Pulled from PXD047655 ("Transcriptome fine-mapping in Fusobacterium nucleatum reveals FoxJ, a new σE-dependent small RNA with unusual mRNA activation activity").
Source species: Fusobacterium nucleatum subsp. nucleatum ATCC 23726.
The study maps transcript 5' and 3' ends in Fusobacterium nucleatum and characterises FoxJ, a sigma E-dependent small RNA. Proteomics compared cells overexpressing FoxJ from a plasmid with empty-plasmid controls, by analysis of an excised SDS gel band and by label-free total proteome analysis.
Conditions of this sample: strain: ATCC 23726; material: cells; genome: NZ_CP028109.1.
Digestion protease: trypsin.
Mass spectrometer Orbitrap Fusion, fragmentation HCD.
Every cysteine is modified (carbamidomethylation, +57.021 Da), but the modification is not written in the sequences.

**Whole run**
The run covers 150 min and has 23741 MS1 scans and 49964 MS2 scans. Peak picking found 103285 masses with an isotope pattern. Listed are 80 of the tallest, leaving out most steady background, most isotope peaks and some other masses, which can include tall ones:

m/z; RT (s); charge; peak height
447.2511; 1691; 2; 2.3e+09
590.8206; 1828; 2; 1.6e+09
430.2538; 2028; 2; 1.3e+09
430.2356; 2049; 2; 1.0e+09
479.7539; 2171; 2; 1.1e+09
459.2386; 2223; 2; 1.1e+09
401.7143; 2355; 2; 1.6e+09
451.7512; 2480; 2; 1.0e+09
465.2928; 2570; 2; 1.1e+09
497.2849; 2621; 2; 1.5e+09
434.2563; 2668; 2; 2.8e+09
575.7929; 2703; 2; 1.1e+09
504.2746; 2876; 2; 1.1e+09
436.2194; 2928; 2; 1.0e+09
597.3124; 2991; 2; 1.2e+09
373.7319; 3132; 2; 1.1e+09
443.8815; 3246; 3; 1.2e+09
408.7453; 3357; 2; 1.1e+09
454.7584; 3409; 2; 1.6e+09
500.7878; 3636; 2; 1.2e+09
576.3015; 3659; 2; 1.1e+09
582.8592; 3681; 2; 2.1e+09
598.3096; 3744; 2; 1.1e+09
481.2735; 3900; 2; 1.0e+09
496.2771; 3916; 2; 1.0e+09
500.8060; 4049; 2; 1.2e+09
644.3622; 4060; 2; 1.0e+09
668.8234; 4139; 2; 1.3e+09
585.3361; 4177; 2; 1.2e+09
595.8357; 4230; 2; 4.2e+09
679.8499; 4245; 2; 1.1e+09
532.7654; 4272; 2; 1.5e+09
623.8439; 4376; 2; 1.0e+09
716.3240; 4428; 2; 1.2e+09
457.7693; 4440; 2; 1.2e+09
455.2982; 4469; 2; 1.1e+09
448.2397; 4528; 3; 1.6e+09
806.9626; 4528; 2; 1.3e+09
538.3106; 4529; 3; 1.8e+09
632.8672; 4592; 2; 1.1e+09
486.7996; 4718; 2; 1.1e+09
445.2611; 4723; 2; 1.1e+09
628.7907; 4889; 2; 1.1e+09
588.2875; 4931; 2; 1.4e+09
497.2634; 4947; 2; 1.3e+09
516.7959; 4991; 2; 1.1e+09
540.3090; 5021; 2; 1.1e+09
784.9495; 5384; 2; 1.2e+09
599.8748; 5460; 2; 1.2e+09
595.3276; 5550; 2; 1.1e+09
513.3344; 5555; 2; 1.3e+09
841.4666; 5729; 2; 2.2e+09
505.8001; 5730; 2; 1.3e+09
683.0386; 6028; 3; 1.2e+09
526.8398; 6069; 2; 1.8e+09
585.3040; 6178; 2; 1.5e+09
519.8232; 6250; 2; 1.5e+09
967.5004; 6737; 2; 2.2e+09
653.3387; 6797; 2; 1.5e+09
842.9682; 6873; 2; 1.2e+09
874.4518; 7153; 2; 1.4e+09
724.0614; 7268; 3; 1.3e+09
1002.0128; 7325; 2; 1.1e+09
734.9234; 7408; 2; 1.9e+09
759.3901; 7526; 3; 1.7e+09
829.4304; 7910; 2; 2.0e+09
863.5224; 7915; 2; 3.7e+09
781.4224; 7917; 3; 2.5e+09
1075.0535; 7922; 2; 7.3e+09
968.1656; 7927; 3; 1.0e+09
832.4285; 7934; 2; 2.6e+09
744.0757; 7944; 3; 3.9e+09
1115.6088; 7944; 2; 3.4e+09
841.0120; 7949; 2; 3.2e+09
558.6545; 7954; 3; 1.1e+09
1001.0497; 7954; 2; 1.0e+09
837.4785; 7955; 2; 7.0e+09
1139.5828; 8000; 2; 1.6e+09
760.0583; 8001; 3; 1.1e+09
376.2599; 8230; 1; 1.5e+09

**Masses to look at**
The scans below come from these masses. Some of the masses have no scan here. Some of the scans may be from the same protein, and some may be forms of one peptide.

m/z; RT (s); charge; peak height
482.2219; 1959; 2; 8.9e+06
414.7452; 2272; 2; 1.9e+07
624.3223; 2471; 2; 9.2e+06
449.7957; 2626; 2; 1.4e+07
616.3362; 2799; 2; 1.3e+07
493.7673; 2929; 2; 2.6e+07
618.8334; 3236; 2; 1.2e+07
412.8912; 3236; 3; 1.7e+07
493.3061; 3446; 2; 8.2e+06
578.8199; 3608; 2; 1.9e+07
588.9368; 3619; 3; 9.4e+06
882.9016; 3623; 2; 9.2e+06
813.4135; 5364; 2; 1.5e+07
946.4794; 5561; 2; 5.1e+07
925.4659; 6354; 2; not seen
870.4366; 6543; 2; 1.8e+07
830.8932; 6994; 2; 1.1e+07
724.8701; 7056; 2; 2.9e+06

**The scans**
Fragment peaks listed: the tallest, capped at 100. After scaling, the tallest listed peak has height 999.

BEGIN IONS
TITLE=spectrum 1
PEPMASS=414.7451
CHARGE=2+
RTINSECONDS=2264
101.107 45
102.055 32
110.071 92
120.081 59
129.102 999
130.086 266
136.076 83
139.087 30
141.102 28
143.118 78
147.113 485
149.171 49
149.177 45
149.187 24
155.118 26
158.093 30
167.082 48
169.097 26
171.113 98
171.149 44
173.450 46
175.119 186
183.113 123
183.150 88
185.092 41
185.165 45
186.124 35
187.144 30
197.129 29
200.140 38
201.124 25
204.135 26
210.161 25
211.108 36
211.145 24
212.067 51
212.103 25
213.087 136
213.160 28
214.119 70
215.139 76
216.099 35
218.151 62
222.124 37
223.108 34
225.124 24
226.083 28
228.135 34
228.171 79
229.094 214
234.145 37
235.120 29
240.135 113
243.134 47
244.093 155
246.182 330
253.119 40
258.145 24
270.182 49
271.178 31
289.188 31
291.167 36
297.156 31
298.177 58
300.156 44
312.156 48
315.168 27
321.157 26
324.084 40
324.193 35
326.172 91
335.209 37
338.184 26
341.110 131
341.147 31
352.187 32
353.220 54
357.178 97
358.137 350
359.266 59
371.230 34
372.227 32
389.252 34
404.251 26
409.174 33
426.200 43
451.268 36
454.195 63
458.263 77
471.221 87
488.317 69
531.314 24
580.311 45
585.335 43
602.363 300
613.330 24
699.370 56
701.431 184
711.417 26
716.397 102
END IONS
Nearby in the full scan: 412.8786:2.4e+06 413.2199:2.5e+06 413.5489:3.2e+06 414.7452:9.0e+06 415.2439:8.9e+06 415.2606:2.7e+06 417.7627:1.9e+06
Sequence: EKLPDVK
Chance of being right: 75%
Protein: RNA helicase (HMPREF0397_1226, D5RDE1), if the peptide is right
Marked peaks: y1 = 147.11, y2 = 246.18, y4 = 458.26, b2 = 258.15, b3 = 371.23, y1-H2O = 129.10, y1-NH3 = 130.09, y2-H2O = 228.17, b2-H2O = 240.14, b3-H2O = 353.22, a1 = 102.06, imm(K) = 101.11

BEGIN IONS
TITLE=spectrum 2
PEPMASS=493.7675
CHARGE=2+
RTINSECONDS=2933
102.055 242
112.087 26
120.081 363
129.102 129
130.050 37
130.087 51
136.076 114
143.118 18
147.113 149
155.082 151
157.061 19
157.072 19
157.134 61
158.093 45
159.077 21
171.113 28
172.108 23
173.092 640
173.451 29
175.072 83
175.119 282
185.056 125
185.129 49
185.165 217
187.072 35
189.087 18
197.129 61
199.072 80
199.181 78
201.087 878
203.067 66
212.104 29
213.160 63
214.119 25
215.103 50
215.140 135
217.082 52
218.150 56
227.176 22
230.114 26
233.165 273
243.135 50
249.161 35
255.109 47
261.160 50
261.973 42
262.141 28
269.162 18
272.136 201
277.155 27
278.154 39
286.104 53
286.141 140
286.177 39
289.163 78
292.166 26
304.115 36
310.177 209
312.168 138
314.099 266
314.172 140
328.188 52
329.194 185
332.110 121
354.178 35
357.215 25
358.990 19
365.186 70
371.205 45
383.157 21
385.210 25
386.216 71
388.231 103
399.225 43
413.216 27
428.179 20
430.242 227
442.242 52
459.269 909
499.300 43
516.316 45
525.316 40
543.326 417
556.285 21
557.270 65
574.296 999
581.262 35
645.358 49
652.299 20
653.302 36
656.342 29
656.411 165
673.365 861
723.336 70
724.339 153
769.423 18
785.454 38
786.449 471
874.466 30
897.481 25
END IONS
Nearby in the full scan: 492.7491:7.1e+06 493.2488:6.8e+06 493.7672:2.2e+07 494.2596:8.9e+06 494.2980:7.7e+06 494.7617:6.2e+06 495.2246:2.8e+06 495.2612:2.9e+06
Sequence: AEIVDAVNR
Chance of being right: 99%
Protein: Isoprenyl transferase (uppS, Q8RE08)
Marked peaks: y1 = 175.12, y2 = 289.16, y3 = 388.23, y4 = 459.27, y5 = 574.30, y6 = 673.37, y7 = 786.45, b2 = 201.09, b3 = 314.17, y1-NH3 = 158.09, y2-NH3 = 272.14, y3-NH3 = 371.21, y4-NH3 = 442.24, y5-H2O = 556.29, y5-NH3 = 557.27, y6-NH3 = 656.34, y7-NH3 = 769.42, y8-H2O = 897.48, a2 = 173.09, a3 = 286.18, int(AV-CO) = 143.12, int(DA-CO) = 159.08, int(AV) = 171.11, int(IV-CO) = 185.17, int(DA) = 187.07, int(IV) = 213.16, int(VN) = 214.12, int(VD) = 215.10, int(EI-CO) = 215.14, int(EI) = 243.14, int(VDA) = 286.14, int(IVD) = 328.19, int(VDAV) = 385.21, int(IVDA) = 399.23, imm(E) = 102.06, imm(R-NH3) = 112.09
Probable co-eluting peptide: FIAASESMK (2+, m/z 492.25): y1 = 147.11, b2 = 261.16, y2 = 278.15, y3 = 365.19, y5 = 581.26, y6 = 652.30, y7 = 723.34

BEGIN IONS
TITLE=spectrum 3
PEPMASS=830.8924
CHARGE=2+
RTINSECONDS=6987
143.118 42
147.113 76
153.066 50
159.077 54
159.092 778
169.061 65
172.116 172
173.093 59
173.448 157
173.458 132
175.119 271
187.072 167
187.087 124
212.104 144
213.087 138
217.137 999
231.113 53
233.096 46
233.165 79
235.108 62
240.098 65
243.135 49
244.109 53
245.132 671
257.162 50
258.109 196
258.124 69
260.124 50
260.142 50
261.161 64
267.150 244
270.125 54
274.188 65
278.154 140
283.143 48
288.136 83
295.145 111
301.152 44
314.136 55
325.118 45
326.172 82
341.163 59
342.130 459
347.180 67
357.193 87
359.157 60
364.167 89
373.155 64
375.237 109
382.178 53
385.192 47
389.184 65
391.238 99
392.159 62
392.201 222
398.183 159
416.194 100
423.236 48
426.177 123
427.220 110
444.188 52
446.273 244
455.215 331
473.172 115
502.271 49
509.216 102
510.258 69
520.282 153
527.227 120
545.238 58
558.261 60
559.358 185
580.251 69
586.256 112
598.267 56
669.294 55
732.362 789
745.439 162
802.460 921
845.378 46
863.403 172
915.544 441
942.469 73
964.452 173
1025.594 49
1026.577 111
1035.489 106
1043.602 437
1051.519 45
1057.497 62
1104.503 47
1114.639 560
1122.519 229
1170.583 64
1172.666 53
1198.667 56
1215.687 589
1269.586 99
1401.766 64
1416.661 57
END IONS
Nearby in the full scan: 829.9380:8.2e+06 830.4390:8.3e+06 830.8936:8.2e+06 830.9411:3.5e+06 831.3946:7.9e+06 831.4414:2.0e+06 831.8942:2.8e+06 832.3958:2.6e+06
Sequence: MLFFSATMPDEIMK
Chance of being right: 99%
Protein: RNA helicase (HMPREF0397_1226, D5RDE1)
Marked peaks: y1 = 147.11, y2 = 278.15, y3 = 391.24, y4 = 520.28, y6 = 732.36, y7 = 863.40, y8 = 964.45, y9 = 1035.49, y10 = 1122.52, y11 = 1269.59, y12 = 1416.66, b2 = 245.13, b3 = 392.20, y2-H2O = 260.14, y4-H2O = 502.27, y10-H2O = 1104.50, a2 = 217.14, int(SAT) = 260.12, int(PDE) = 342.13, int(FFS-H2O) = 364.17, int(FFS) = 382.18, int(PDEI) = 455.22, int(MPDE) = 473.17, int(PDEIM) = 586.26
Probable co-eluting peptide: EGAWTAQLGWIATVR (2+, m/z 829.94): y1 = 175.12, b2 = 187.07, b3 = 258.11, y2 = 274.19, y3 = 375.24, b4 = 444.19, y4 = 446.27, b5 = 545.24, y5 = 559.36, y6 = 745.44, y7 = 802.46, y8 = 915.54, y9 = 1043.60, y10 = 1114.64, y11 = 1215.69, y12 = 1401.77

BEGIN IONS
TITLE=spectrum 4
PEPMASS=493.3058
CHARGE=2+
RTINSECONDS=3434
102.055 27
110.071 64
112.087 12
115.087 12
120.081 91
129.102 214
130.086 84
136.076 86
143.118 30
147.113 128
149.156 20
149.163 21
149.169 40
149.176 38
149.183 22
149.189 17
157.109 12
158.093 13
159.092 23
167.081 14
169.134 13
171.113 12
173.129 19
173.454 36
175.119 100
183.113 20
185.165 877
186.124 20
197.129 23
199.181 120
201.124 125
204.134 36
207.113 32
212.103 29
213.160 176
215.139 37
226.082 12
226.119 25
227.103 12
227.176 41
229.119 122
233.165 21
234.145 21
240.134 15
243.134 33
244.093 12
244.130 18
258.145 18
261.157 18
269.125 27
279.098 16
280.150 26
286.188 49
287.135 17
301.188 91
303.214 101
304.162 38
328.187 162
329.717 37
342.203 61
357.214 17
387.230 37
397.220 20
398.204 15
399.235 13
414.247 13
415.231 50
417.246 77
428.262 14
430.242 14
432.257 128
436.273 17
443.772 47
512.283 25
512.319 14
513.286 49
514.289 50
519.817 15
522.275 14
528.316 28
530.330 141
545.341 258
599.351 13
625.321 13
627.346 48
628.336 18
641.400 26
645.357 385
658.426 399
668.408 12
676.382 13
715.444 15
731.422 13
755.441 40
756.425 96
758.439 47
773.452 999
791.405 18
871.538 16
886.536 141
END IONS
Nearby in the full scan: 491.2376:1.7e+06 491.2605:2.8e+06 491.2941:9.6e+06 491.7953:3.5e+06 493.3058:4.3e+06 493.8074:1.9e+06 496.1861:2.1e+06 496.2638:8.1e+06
Sequence: VIDLIERK
Chance of being right: 99%
Protein: RNA helicase (HMPREF0397_1226, D5RDE1)
Marked peaks: y1 = 147.11, y2 = 303.21, y3 = 432.26, y4 = 545.34, y5 = 658.43, y5(2+) = 329.72, y6 = 773.45, y6(2+) = 387.23, y7 = 886.54, y7(2+) = 443.77, b2 = 213.16, b3 = 328.19, y1-H2O = 129.10, y1-NH3 = 130.09, y2-NH3 = 286.19, y3-H2O = 414.25, y3-NH3 = 415.23, y4-NH3 = 528.32, y5-NH3 = 641.40, y6-H2O = 755.44, y6-NH3 = 756.43, a2 = 185.17, int(LI-CO) = 199.18, int(ID-CO) = 201.12, int(IE-CO) = 215.14, int(LI) = 227.18, int(ID) = 229.12, int(IE) = 243.13, int(IDL) = 342.20, int(IER) = 399.24, int(LIER) = 512.32, imm(E) = 102.06, imm(R-NH3) = 112.09

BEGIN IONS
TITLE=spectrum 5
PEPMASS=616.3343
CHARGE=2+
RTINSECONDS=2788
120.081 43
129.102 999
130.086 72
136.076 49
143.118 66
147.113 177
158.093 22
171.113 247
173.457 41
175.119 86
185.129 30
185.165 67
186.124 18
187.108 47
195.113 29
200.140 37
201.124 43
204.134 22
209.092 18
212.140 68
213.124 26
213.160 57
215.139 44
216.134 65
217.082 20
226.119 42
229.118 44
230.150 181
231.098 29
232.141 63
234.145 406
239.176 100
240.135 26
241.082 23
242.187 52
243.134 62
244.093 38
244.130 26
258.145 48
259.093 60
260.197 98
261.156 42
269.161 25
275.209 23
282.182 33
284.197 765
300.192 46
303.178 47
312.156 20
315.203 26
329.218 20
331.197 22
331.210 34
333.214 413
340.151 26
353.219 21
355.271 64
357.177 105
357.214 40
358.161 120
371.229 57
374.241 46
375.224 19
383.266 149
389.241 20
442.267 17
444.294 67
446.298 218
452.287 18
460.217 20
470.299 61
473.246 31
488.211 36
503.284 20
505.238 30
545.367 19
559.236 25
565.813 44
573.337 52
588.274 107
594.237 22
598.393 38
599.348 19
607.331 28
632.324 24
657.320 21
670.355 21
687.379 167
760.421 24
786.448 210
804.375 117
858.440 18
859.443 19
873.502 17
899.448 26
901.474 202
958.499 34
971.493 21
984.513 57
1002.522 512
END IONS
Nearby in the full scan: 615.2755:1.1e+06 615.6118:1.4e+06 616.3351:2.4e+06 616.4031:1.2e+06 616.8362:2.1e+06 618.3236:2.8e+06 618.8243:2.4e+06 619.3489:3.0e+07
Sequence: TKTDVNEIVGR
Chance of being right: 99%
Protein: RNA helicase (HMPREF0397_1226, D5RDE1)
Marked peaks: y1 = 175.12, y2 = 232.14, y3 = 331.21, y4 = 444.29, y5 = 573.34, y6 = 687.38, y7 = 786.45, y9 = 1002.52, y10(2+) = 565.81, b2 = 230.15, b3 = 331.20, y1-NH3 = 158.09, y6-NH3 = 670.36, y9-H2O = 984.51, b2-H2O = 212.14, b2-NH3 = 213.12, prec-H2O(2+) = 607.33, int(NEI) = 357.18

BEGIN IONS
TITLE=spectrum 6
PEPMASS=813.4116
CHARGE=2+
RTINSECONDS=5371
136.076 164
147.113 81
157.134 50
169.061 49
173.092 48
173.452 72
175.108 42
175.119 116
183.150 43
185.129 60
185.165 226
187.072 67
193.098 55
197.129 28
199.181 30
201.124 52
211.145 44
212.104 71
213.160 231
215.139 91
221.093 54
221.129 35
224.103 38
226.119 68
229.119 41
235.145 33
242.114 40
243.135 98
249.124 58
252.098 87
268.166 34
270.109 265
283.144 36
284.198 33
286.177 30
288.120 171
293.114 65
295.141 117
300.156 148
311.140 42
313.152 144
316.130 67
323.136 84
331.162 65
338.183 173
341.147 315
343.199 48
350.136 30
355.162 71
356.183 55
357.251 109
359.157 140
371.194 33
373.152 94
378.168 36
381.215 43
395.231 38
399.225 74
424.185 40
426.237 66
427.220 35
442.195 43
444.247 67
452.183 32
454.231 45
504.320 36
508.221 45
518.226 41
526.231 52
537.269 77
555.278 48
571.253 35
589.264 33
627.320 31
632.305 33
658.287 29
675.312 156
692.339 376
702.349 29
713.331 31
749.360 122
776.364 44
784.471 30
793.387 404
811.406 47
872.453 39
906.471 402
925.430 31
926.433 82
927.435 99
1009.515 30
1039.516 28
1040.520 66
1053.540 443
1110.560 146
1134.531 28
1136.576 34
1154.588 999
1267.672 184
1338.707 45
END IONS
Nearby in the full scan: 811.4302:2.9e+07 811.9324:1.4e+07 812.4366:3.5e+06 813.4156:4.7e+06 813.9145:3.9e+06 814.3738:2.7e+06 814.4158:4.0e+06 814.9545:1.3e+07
Sequence: EGTAITFITPQEYR
Chance of being right: 99%
Protein: RNA helicase (HMPREF0397_1226, D5RDE1)
Marked peaks: y1 = 175.12, y2 = 338.18, y5 = 692.34, y6 = 793.39, y7 = 906.47, y8 = 1053.54, y9 = 1154.59, y10 = 1267.67, y11 = 1338.71, b2 = 187.07, b3 = 288.12, b4 = 359.16, y5-NH3 = 675.31, y6-NH3 = 776.36, y9-H2O = 1136.58, b2-H2O = 169.06, b3-H2O = 270.11, b4-H2O = 341.15, b5-H2O = 454.23, b6-H2O = 555.28, b7-H2O = 702.35, a4 = 331.16, int(AI-CO) = 157.13, int(TA) = 173.09, int(AI) = 185.13, int(IT-H2O) = 197.13, int(IT) = 215.14, int(TF-CO) = 221.13, int(PQ) = 226.12, int(TF) = 249.12, int(TAI-H2O) = 268.17, int(TAI) = 286.18, int(EY) = 293.11, int(GTAI) = 343.20, int(PQE) = 355.16, int(PQEY) = 518.23, imm(Y) = 136.08

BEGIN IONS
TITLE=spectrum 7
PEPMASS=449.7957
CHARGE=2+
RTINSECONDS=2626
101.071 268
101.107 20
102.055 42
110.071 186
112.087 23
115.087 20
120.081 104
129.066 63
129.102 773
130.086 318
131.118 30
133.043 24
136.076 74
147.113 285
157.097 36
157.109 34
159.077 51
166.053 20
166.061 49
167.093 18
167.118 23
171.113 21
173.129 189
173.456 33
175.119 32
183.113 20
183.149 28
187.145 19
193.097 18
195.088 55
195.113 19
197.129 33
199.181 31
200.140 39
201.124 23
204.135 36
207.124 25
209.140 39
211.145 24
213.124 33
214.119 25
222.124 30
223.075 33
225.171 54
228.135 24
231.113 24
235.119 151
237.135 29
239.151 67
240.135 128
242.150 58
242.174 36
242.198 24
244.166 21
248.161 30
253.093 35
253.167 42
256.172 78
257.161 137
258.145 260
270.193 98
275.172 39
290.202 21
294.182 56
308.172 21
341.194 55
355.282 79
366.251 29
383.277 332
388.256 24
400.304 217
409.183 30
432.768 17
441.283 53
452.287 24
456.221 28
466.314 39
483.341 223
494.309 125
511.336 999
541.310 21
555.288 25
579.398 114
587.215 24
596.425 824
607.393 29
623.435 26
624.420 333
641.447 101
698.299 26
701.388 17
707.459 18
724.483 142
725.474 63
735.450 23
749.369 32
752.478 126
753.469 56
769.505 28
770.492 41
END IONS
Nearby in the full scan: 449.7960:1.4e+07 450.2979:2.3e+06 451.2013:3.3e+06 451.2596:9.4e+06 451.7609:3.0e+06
Sequence: RLLQIQK
Chance of being right: 99%
Protein: RNA helicase (HMPREF0397_1226, D5RDE1)
Marked peaks: y1 = 147.11, y2 = 275.17, y3 = 388.26, b2 = 270.19, b3 = 383.28, b4 = 511.34, b4(2+) = 256.17, b5 = 624.42, b6 = 752.48, y1-H2O = 129.10, y1-NH3 = 130.09, y2-H2O = 257.16, y2-NH3 = 258.15, b2-NH3 = 253.17, b3-NH3 = 366.25, b4-NH3 = 494.31, b5-NH3 = 607.39, b6-NH3 = 735.45, a2 = 242.20, a3 = 355.28, a4 = 483.34, a5 = 596.43, a6 = 724.48, prec-NH3(2+) = 441.28, imm(Q) = 101.07, imm(K) = 101.11, imm(R-NH3) = 112.09

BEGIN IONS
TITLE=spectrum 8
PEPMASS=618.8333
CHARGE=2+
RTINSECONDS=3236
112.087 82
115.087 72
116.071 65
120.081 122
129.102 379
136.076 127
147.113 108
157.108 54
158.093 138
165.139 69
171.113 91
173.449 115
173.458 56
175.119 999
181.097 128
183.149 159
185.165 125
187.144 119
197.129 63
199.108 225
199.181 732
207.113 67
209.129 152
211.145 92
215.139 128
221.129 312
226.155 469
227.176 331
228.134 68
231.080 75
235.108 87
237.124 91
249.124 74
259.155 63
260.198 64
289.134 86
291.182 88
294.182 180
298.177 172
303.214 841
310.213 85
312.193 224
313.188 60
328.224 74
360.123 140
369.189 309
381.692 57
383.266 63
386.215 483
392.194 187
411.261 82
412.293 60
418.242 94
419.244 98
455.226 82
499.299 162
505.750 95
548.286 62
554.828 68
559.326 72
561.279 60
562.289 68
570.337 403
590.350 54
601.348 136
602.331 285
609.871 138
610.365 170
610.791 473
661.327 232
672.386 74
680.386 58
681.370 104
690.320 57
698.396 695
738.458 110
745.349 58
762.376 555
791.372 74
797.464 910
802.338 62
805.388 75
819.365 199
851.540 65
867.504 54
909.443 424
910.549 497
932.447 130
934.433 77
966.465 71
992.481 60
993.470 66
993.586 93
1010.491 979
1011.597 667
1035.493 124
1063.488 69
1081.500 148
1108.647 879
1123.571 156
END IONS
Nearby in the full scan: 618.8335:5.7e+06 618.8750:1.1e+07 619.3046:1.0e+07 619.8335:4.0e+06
Sequence: ILTFTNEDKR
Chance of being right: 99%
Protein: RNA helicase (HMPREF0397_1226, D5RDE1)
Marked peaks: y1 = 175.12, y2 = 303.21, y3 = 418.24, y5 = 661.33, y6 = 762.38, y6(2+) = 381.69, y7 = 909.44, y7(2+) = 455.23, y8 = 1010.49, y8(2+) = 505.75, y9 = 1123.57, y9(2+) = 562.29, b2 = 227.18, b3 = 328.22, y1-H2O = 157.11, y1-NH3 = 158.09, y6-NH3 = 745.35, y8-H2O = 992.48, y8-NH3 = 993.47, b3-H2O = 310.21, a2 = 199.18, imm(R-NH3) = 112.09, imm(F) = 120.08
Probable co-eluting peptide: KPTIVQAIPNR (2+, m/z 618.88): b2 = 226.16, y3 = 386.22, y4 = 499.30, y5 = 570.34, y6 = 698.40, y7 = 797.46, b8 = 851.54, y8 = 910.55, y9 = 1011.60, y10 = 1108.65

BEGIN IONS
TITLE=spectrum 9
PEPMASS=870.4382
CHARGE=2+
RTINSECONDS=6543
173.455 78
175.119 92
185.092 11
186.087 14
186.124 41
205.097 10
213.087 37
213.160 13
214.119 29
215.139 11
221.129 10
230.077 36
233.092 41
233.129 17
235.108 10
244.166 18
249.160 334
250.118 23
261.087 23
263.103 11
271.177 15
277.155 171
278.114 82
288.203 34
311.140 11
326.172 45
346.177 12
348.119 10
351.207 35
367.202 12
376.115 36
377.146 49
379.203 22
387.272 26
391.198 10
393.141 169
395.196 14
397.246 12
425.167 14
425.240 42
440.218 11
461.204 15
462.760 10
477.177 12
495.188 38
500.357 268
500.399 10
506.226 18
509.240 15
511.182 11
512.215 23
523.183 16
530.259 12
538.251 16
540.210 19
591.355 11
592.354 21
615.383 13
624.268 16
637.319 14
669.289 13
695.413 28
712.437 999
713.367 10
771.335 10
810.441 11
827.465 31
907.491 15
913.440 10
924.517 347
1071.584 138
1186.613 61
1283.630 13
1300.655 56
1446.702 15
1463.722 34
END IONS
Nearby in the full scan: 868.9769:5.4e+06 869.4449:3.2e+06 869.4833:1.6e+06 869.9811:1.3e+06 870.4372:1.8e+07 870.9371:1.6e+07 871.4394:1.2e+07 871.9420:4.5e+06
Sequence: YLYNDFPDPDLVIR
Chance of being right: 99%
Protein: Isoprenyl transferase (uppS, Q8RE08)
Marked peaks: y1 = 175.12, y2 = 288.20, y3 = 387.27, y4 = 500.36, y5 = 615.38, y6 = 712.44, y7 = 827.47, y8 = 924.52, y8(2+) = 462.76, y9 = 1071.58, y10 = 1186.61, y11 = 1300.66, y12 = 1463.72, b2 = 277.16, b3 = 440.22, b5 = 669.29, y2-NH3 = 271.18, y6-NH3 = 695.41, y7-NH3 = 810.44, y8-NH3 = 907.49, y11-NH3 = 1283.63, y12-NH3 = 1446.70, a2 = 249.16, int(PD-CO) = 185.09, int(PD) = 213.09, int(LV) = 213.16, int(ND) = 230.08, int(DF-CO) = 235.11, int(YN-CO) = 250.12, int(DF) = 263.10, int(YN) = 278.11, int(PDL) = 326.17, int(NDF) = 377.15, int(LYN) = 391.20, int(YND) = 393.14, int(PDPD) = 425.17, int(PDLV) = 425.24, int(LYND) = 506.23, int(PDPDL) = 538.25, int(YNDF) = 540.21, int(PDPDLV) = 637.32

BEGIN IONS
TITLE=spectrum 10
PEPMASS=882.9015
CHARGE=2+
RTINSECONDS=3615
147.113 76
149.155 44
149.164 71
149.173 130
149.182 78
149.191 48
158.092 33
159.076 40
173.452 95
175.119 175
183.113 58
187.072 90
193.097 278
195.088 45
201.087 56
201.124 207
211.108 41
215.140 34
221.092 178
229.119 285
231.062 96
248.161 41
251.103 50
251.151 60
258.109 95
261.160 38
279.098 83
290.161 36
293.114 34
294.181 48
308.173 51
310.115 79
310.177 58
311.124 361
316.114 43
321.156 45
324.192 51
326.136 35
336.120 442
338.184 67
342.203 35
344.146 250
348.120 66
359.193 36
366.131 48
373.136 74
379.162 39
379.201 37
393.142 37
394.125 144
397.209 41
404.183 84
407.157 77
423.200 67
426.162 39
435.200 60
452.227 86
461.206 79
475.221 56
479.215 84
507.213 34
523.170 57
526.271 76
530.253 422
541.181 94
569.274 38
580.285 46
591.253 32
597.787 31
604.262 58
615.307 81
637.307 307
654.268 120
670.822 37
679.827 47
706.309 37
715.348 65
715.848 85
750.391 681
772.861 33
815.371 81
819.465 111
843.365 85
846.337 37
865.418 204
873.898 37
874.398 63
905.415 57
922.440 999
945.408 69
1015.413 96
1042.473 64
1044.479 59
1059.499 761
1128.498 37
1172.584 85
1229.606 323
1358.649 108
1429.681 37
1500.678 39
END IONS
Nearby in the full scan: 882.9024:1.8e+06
Sequence: GYDAEGLHGDIGQNYR
Chance of being right: 99%
Protein: RNA helicase (HMPREF0397_1226, D5RDE1)
Marked peaks: y1 = 175.12, y2 = 338.18, y3 = 452.23, y4 = 580.29, y5 = 637.31, y6 = 750.39, y7 = 865.42, y8 = 922.44, y9 = 1059.50, y9(2+) = 530.25, y10 = 1172.58, y11 = 1229.61, y11(2+) = 615.31, y12 = 1358.65, y12(2+) = 679.83, y13 = 1429.68, y13(2+) = 715.35, y14(2+) = 772.86, b2 = 221.09, b3 = 336.12, b4 = 407.16, b7 = 706.31, b8 = 843.37, b10 = 1015.41, b11 = 1128.50, y1-NH3 = 158.09, y2-NH3 = 321.16, y3-NH3 = 435.20, y8-NH3 = 905.42, y9-NH3 = 1042.47, y12-H2O(2+) = 670.82, a2 = 193.10, a4 = 379.16, a8 = 815.37, prec-H2O(2+) = 873.90, prec-NH3(2+) = 874.40, int(DA-CO) = 159.08, int(DA) = 187.07, int(HG) = 195.09, int(AE) = 201.09, int(DI-CO) = 201.12, int(DI) = 229.12, int(YD-CO) = 251.10, int(LH) = 251.15, int(AEG) = 258.11, int(YD) = 279.10, int(GLH) = 308.17, int(HGD) = 310.12, int(DAE) = 316.11, int(DAEG) = 373.14, int(LHGD) = 423.20, y13(2+) 13C = 715.85

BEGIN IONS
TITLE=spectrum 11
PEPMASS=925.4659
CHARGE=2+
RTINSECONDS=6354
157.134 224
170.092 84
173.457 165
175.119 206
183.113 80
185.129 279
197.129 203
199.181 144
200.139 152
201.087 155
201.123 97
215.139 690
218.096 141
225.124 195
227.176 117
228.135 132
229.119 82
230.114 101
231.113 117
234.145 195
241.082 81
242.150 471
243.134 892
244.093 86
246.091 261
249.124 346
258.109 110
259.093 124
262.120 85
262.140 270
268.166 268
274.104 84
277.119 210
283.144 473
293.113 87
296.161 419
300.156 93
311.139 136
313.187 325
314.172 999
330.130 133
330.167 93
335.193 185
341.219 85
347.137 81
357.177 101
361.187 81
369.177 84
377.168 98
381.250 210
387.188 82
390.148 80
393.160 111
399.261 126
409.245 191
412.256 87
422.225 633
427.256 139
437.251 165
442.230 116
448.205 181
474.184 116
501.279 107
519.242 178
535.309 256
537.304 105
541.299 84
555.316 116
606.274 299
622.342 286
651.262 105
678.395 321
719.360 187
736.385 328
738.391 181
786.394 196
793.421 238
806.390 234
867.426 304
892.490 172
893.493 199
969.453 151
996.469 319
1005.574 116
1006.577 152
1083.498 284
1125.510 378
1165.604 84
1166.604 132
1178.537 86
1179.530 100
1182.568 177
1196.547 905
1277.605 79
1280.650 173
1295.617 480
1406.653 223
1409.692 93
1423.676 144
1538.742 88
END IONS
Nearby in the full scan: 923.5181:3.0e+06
Sequence: ELALQVAEEMNSLSTSK
Chance of being right: 99%
Protein: RNA helicase (HMPREF0397_1226, D5RDE1)
Marked peaks: y2 = 234.15, y3 = 335.19, y4 = 422.23, y5 = 535.31, y6 = 622.34, y7 = 736.39, y8 = 867.43, y9 = 996.47, y10 = 1125.51, y11 = 1196.55, y12 = 1295.62, y13 = 1423.68, b2 = 243.13, b3 = 314.17, b4 = 427.26, b5 = 555.32, y7-NH3 = 719.36, y11-H2O = 1178.54, y11-NH3 = 1179.53, y12-H2O = 1277.61, y13-NH3 = 1406.65, b2-H2O = 225.12, b3-H2O = 296.16, b4-H2O = 409.25, b5-H2O = 537.30, a2 = 215.14, a4 = 399.26, int(LA-CO) = 157.13, int(SL-H2O) = 183.11, int(LA) = 185.13, int(QV-CO) = 200.14, int(AE) = 201.09, int(SL) = 201.12, int(MN-CO) = 218.10, int(QV) = 228.14, int(EE-H2O) = 241.08, int(LQ) = 242.15, int(MN) = 246.09, int(EE) = 259.09, int(VAE) = 300.16, int(ALQ) = 313.19, int(AEE) = 330.13, int(LQV) = 341.22, int(ALQV) = 412.26
Probable co-eluting peptide: EFMNFVNYSLSAADDK (2+, m/z 925.92): y2 = 262.14, b2 = 277.12, y3 = 377.17, y4 = 448.21, y5 = 519.24, y6 = 606.27, y8 = 806.39, y9 = 969.45, y10 = 1083.50, y11 = 1182.57

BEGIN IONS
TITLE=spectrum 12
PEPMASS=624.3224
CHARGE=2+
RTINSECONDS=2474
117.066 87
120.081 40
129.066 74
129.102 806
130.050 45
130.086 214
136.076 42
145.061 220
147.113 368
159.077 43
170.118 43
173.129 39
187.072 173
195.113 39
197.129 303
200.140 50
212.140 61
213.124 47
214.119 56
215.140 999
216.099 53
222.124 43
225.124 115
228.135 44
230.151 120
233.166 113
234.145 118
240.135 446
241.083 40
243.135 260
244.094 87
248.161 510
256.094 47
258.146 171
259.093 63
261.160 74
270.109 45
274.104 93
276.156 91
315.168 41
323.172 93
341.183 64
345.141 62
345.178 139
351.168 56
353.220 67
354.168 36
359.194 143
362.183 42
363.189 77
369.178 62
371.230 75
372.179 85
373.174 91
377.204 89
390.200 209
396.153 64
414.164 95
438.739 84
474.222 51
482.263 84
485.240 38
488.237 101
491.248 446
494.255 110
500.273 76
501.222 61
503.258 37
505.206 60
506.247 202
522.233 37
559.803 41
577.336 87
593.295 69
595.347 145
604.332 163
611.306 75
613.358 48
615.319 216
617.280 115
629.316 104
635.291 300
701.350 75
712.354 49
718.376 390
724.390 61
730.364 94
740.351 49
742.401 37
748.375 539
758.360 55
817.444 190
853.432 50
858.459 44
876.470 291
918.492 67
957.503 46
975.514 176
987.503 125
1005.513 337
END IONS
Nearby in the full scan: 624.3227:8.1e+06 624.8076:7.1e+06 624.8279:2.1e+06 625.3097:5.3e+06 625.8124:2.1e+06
Sequence: EIEKLEEETK
Chance of being right: 99%
Protein: Isoprenyl transferase (uppS, Q8RE08)
Marked peaks: y1 = 147.11, y2 = 248.16, y3 = 377.20, y4 = 506.25, y5 = 635.29, y6 = 748.38, y7 = 876.47, y7(2+) = 438.74, y8 = 1005.51, y8(2+) = 503.26, y9(2+) = 559.80, b2 = 243.14, b3 = 372.18, b4 = 500.27, b5 = 613.36, b6 = 742.40, y1-H2O = 129.10, y1-NH3 = 130.09, y2-H2O = 230.15, y3-H2O = 359.19, y4-H2O = 488.24, y5-H2O = 617.28, y6-H2O = 730.36, y7-H2O = 858.46, y8-H2O = 987.50, y8-H2O(2+) = 494.26, b2-H2O = 225.12, b3-H2O = 354.17, b4-H2O = 482.26, b5-H2O = 595.35, b6-H2O = 724.39, b6-NH3(2+) = 363.19, b7-H2O = 853.43, a2 = 215.14, prec-H2O(2+) = 615.32, int(EK-H2O) = 240.14, int(EE-H2O) = 241.08, int(EK) = 258.15, int(EE) = 259.09, int(IEK-H2O) = 353.22, int(IEK) = 371.23, int(LEEE) = 501.22
Probable co-eluting peptide: SGEGTVNITNEK (2+, m/z 624.81): b2 = 145.06, b3 = 274.10, y2 = 276.16, y3 = 390.20, y4 = 491.25, y5 = 604.33, y6 = 718.38, y7 = 817.44, y8 = 918.49, y9 = 975.51

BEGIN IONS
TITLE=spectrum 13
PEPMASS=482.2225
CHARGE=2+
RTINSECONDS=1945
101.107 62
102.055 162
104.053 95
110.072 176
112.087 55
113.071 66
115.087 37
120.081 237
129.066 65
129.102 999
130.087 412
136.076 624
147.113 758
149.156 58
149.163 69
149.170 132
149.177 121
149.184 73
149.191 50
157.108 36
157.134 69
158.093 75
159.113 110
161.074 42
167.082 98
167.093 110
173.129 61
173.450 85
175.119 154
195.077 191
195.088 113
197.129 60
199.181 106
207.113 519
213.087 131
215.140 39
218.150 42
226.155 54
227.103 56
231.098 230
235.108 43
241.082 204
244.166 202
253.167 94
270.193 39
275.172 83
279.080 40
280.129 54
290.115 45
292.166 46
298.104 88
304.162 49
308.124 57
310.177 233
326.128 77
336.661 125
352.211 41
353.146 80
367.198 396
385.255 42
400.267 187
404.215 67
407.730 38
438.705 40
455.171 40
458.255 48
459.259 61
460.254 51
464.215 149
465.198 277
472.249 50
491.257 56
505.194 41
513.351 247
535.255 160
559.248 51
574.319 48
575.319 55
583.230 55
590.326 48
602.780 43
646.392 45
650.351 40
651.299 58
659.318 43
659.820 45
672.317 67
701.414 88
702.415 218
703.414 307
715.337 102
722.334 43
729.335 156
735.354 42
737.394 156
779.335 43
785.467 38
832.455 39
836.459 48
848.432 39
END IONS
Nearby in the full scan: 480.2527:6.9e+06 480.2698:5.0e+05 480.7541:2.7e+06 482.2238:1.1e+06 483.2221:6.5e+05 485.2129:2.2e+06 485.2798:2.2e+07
Sequence: SFGHMEGAK
Chance of being right: 99%
Protein: Isoprenyl transferase (uppS, Q8RE08)
Marked peaks: y1 = 147.11, y2 = 218.15, y3 = 275.17, y4 = 404.22, y5 = 535.26, y6 = 672.32, y6(2+) = 336.66, y7 = 729.34, y8(2+) = 438.71, b2 = 235.11, y1-H2O = 129.10, y1-NH3 = 130.09, a2 = 207.11, int(GHM) = 326.13, int(GHME) = 455.17, imm(K) = 101.11, imm(E) = 102.06, imm(M) = 104.05, imm(H) = 110.07, imm(F) = 120.08

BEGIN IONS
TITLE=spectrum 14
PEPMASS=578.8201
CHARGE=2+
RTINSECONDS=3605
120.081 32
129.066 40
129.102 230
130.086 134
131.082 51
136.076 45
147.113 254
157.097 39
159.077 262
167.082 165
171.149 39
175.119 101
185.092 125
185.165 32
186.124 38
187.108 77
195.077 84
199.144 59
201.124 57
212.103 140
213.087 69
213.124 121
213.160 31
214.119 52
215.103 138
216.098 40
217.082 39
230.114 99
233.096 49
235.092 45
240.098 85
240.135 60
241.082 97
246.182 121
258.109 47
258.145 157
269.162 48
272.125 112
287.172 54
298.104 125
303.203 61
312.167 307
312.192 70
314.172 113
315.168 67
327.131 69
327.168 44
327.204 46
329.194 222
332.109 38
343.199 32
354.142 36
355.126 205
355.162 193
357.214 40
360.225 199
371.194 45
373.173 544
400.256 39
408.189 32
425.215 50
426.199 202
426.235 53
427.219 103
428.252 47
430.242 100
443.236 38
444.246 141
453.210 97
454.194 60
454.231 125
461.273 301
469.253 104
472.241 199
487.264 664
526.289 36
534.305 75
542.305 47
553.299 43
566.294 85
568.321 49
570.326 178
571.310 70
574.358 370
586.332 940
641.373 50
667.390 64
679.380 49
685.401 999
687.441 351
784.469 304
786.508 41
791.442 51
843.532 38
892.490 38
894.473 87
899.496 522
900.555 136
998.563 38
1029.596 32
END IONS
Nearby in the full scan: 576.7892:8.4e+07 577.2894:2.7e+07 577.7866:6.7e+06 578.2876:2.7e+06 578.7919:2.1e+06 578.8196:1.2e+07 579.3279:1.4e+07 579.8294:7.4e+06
Sequence: TGVDVVVGTPGR
Chance of being right: 99%
Protein: RNA helicase (HMPREF0397_1226, D5RDE1)
Marked peaks: y1 = 175.12, y3 = 329.19, y4 = 430.24, y5 = 487.26, y6 = 586.33, y7 = 685.40, y8 = 784.47, y9 = 899.50, y10 = 998.56, b2 = 159.08, b3 = 258.15, b4 = 373.17, b5 = 472.24, b6 = 571.31, y3-NH3 = 312.17, y5-H2O = 469.25, y6-H2O = 568.32, y7-H2O = 667.39, b3-H2O = 240.14, b4-H2O = 355.16, b5-H2O = 454.23, b6-H2O = 553.30, a2 = 131.08, a5 = 444.25, int(GV-CO) = 129.10, int(GV) = 157.10, int(VV-CO) = 171.15, int(VD-CO) = 187.11, int(VV) = 199.14, int(VD) = 215.10, int(GVD) = 272.13, int(VDV) = 314.17, int(VVGT) = 357.21, int(GVDV) = 371.19
Probable co-eluting peptide: QEGGVILTGGVK (2+, m/z 579.33): y1 = 147.11, y2 = 246.18, b2 = 258.11, y3 = 303.20, y4 = 360.23, y5 = 461.27, y6 = 574.36, y7 = 687.44, y8 = 786.51, y9 = 843.53, y10 = 900.56, y11 = 1029.60

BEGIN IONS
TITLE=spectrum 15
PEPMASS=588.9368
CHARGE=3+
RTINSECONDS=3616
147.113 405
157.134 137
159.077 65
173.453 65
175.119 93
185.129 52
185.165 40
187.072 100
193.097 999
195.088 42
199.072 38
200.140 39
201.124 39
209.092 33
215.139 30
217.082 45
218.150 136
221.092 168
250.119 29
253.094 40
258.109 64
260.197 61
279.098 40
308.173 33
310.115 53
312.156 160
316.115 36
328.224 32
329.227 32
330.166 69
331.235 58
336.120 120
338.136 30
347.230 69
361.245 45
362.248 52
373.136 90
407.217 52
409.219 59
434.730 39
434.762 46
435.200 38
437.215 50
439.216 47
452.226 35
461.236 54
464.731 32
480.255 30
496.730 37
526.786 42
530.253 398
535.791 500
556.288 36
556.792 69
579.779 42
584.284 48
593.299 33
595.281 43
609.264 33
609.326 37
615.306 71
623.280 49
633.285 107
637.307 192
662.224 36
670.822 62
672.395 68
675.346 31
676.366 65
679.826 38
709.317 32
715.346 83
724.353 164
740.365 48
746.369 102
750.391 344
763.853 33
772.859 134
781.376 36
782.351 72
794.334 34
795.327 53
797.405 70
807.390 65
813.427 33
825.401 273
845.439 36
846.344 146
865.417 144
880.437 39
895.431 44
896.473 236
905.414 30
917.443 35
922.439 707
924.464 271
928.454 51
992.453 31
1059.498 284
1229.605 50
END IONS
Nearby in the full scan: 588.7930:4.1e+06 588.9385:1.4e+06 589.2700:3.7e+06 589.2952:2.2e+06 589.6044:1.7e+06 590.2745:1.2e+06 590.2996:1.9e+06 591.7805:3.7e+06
The same neutral mass as scan 10, in a different charge state and at about the same time. Recurring here: that scan's y8, y9, y9(2+), y11, y11(2+), y12(2+), y13(2+) and y14(2+).
Sequence: GYDAEGLHGDIGQNYR
Chance of being right: 99%
Protein: RNA helicase (HMPREF0397_1226, D5RDE1)
Marked peaks: y1 = 175.12, y3 = 452.23, y5 = 637.31, y6 = 750.39, y7 = 865.42, y8 = 922.44, y9 = 1059.50, y9(2+) = 530.25, y11 = 1229.61, y11(2+) = 615.31, y12(2+) = 679.83, y13(2+) = 715.35, y14(2+) = 772.86, b2 = 221.09, b3 = 336.12, y3-NH3 = 435.20, y8-NH3 = 905.41, y12-H2O(2+) = 670.82, y14-H2O(2+) = 763.85, a2 = 193.10, int(DA-CO) = 159.08, int(DA) = 187.07, int(HG) = 195.09, int(AEG) = 258.11, int(YD) = 279.10, int(GLH) = 308.17, int(HGD) = 310.12, int(DAE) = 316.12, int(DAEG) = 373.14, int(EGLH) = 437.22

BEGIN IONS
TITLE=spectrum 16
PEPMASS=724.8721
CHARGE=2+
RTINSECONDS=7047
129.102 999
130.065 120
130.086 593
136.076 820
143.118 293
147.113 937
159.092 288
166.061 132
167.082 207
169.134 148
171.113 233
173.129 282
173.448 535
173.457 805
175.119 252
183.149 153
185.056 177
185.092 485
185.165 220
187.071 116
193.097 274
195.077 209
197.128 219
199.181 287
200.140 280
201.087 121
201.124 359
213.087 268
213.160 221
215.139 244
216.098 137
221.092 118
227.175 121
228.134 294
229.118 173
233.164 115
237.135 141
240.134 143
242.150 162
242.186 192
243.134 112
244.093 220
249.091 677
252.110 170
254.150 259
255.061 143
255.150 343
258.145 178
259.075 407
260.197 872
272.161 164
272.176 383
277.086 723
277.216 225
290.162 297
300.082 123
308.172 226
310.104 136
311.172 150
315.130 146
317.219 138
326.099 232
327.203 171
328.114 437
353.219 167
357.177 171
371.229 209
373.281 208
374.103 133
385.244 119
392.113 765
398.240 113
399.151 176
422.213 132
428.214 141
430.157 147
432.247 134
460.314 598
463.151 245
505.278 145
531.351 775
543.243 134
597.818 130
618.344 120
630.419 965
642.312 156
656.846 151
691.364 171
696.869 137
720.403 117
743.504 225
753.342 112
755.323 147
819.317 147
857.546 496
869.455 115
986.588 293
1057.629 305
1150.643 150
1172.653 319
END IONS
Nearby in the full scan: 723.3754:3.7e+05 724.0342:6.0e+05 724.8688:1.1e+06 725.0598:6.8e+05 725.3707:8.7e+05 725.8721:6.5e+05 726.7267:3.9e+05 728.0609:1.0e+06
Sequence: M(+15.99)EDAENIVASLLK
Chance of being right: 99%
Protein: RNA helicase (HMPREF0397_1226, D5RDE1)
Marked peaks: y1 = 147.11, y2 = 260.20, y3 = 373.28, y4 = 460.31, y5 = 531.35, y6 = 630.42, y7 = 743.50, y8 = 857.55, y9 = 986.59, y10 = 1057.63, y11 = 1172.65, b2 = 277.09, b3 = 392.11, b4 = 463.15, b7 = 819.32, y1-H2O = 129.10, y1-NH3 = 130.09, y2-H2O = 242.19, b2-CH4SO = 213.09, b2-H2O = 259.08, b3-CH4SO = 328.11, b3-H2O = 374.10, b4-CH4SO = 399.15, b7-CH4SO = 755.32, a2 = 249.09, int(VAS-H2O) = 240.13, int(ASL-H2O) = 254.15, int(VAS) = 258.15, int(ASL) = 272.16, int(AEN) = 315.13, int(NIV) = 327.20, int(ENI) = 357.18, int(IVAS) = 371.23, int(ASLL) = 385.24, int(NIVA) = 398.24, int(AENI) = 428.21, int(DAEN) = 430.16

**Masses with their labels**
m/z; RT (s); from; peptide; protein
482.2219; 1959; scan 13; SFGHMEGAK; uppS
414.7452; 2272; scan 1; EKLPDVK (uncertain); RNA helicase (D5RDE1), if the peptide is right
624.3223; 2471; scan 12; EIEKLEEETK; uppS
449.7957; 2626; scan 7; RLLQIQK; RNA helicase (D5RDE1)
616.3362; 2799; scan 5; TKTDVNEIVGR; RNA helicase (D5RDE1)
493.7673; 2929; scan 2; AEIVDAVNR; uppS
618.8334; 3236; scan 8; ILTFTNEDKR; RNA helicase (D5RDE1)
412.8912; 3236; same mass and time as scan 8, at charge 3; ILTFTNEDKR; RNA helicase (D5RDE1)
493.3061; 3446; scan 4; VIDLIERK; RNA helicase (D5RDE1)
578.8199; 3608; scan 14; TGVDVVVGTPGR; RNA helicase (D5RDE1)
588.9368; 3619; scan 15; GYDAEGLHGDIGQNYR; RNA helicase (D5RDE1)
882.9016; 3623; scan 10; GYDAEGLHGDIGQNYR; RNA helicase (D5RDE1)
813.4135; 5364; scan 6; EGTAITFITPQEYR; RNA helicase (D5RDE1)
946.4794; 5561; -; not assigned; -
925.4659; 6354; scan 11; ELALQVAEEMNSLSTSK; RNA helicase (D5RDE1)
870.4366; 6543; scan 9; YLYNDFPDPDLVIR; uppS
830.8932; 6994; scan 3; MLFFSATMPDEIMK; RNA helicase (D5RDE1)
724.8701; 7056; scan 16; M(+15.99)EDAENIVASLLK; RNA helicase (D5RDE1)

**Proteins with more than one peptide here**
- Scans 2, 9, 12 and 13: 4 peptides of Isoprenyl transferase (uppS, Q8RE08). These scans cover residues 28-36, 111-120, 137-145 and 162-175 of its 230 residues.
- Scans 3, 4, 5, 6, 7, 8, 10, 11, 14, 15 and 16: 10 peptides of RNA helicase (HMPREF0397_1226, D5RDE1). These scans cover residues 87-103, 125-144, 174-197, 255-265, 270-285, 343-363 and 414-426 of its 528 residues. Scan 1 may belong here too.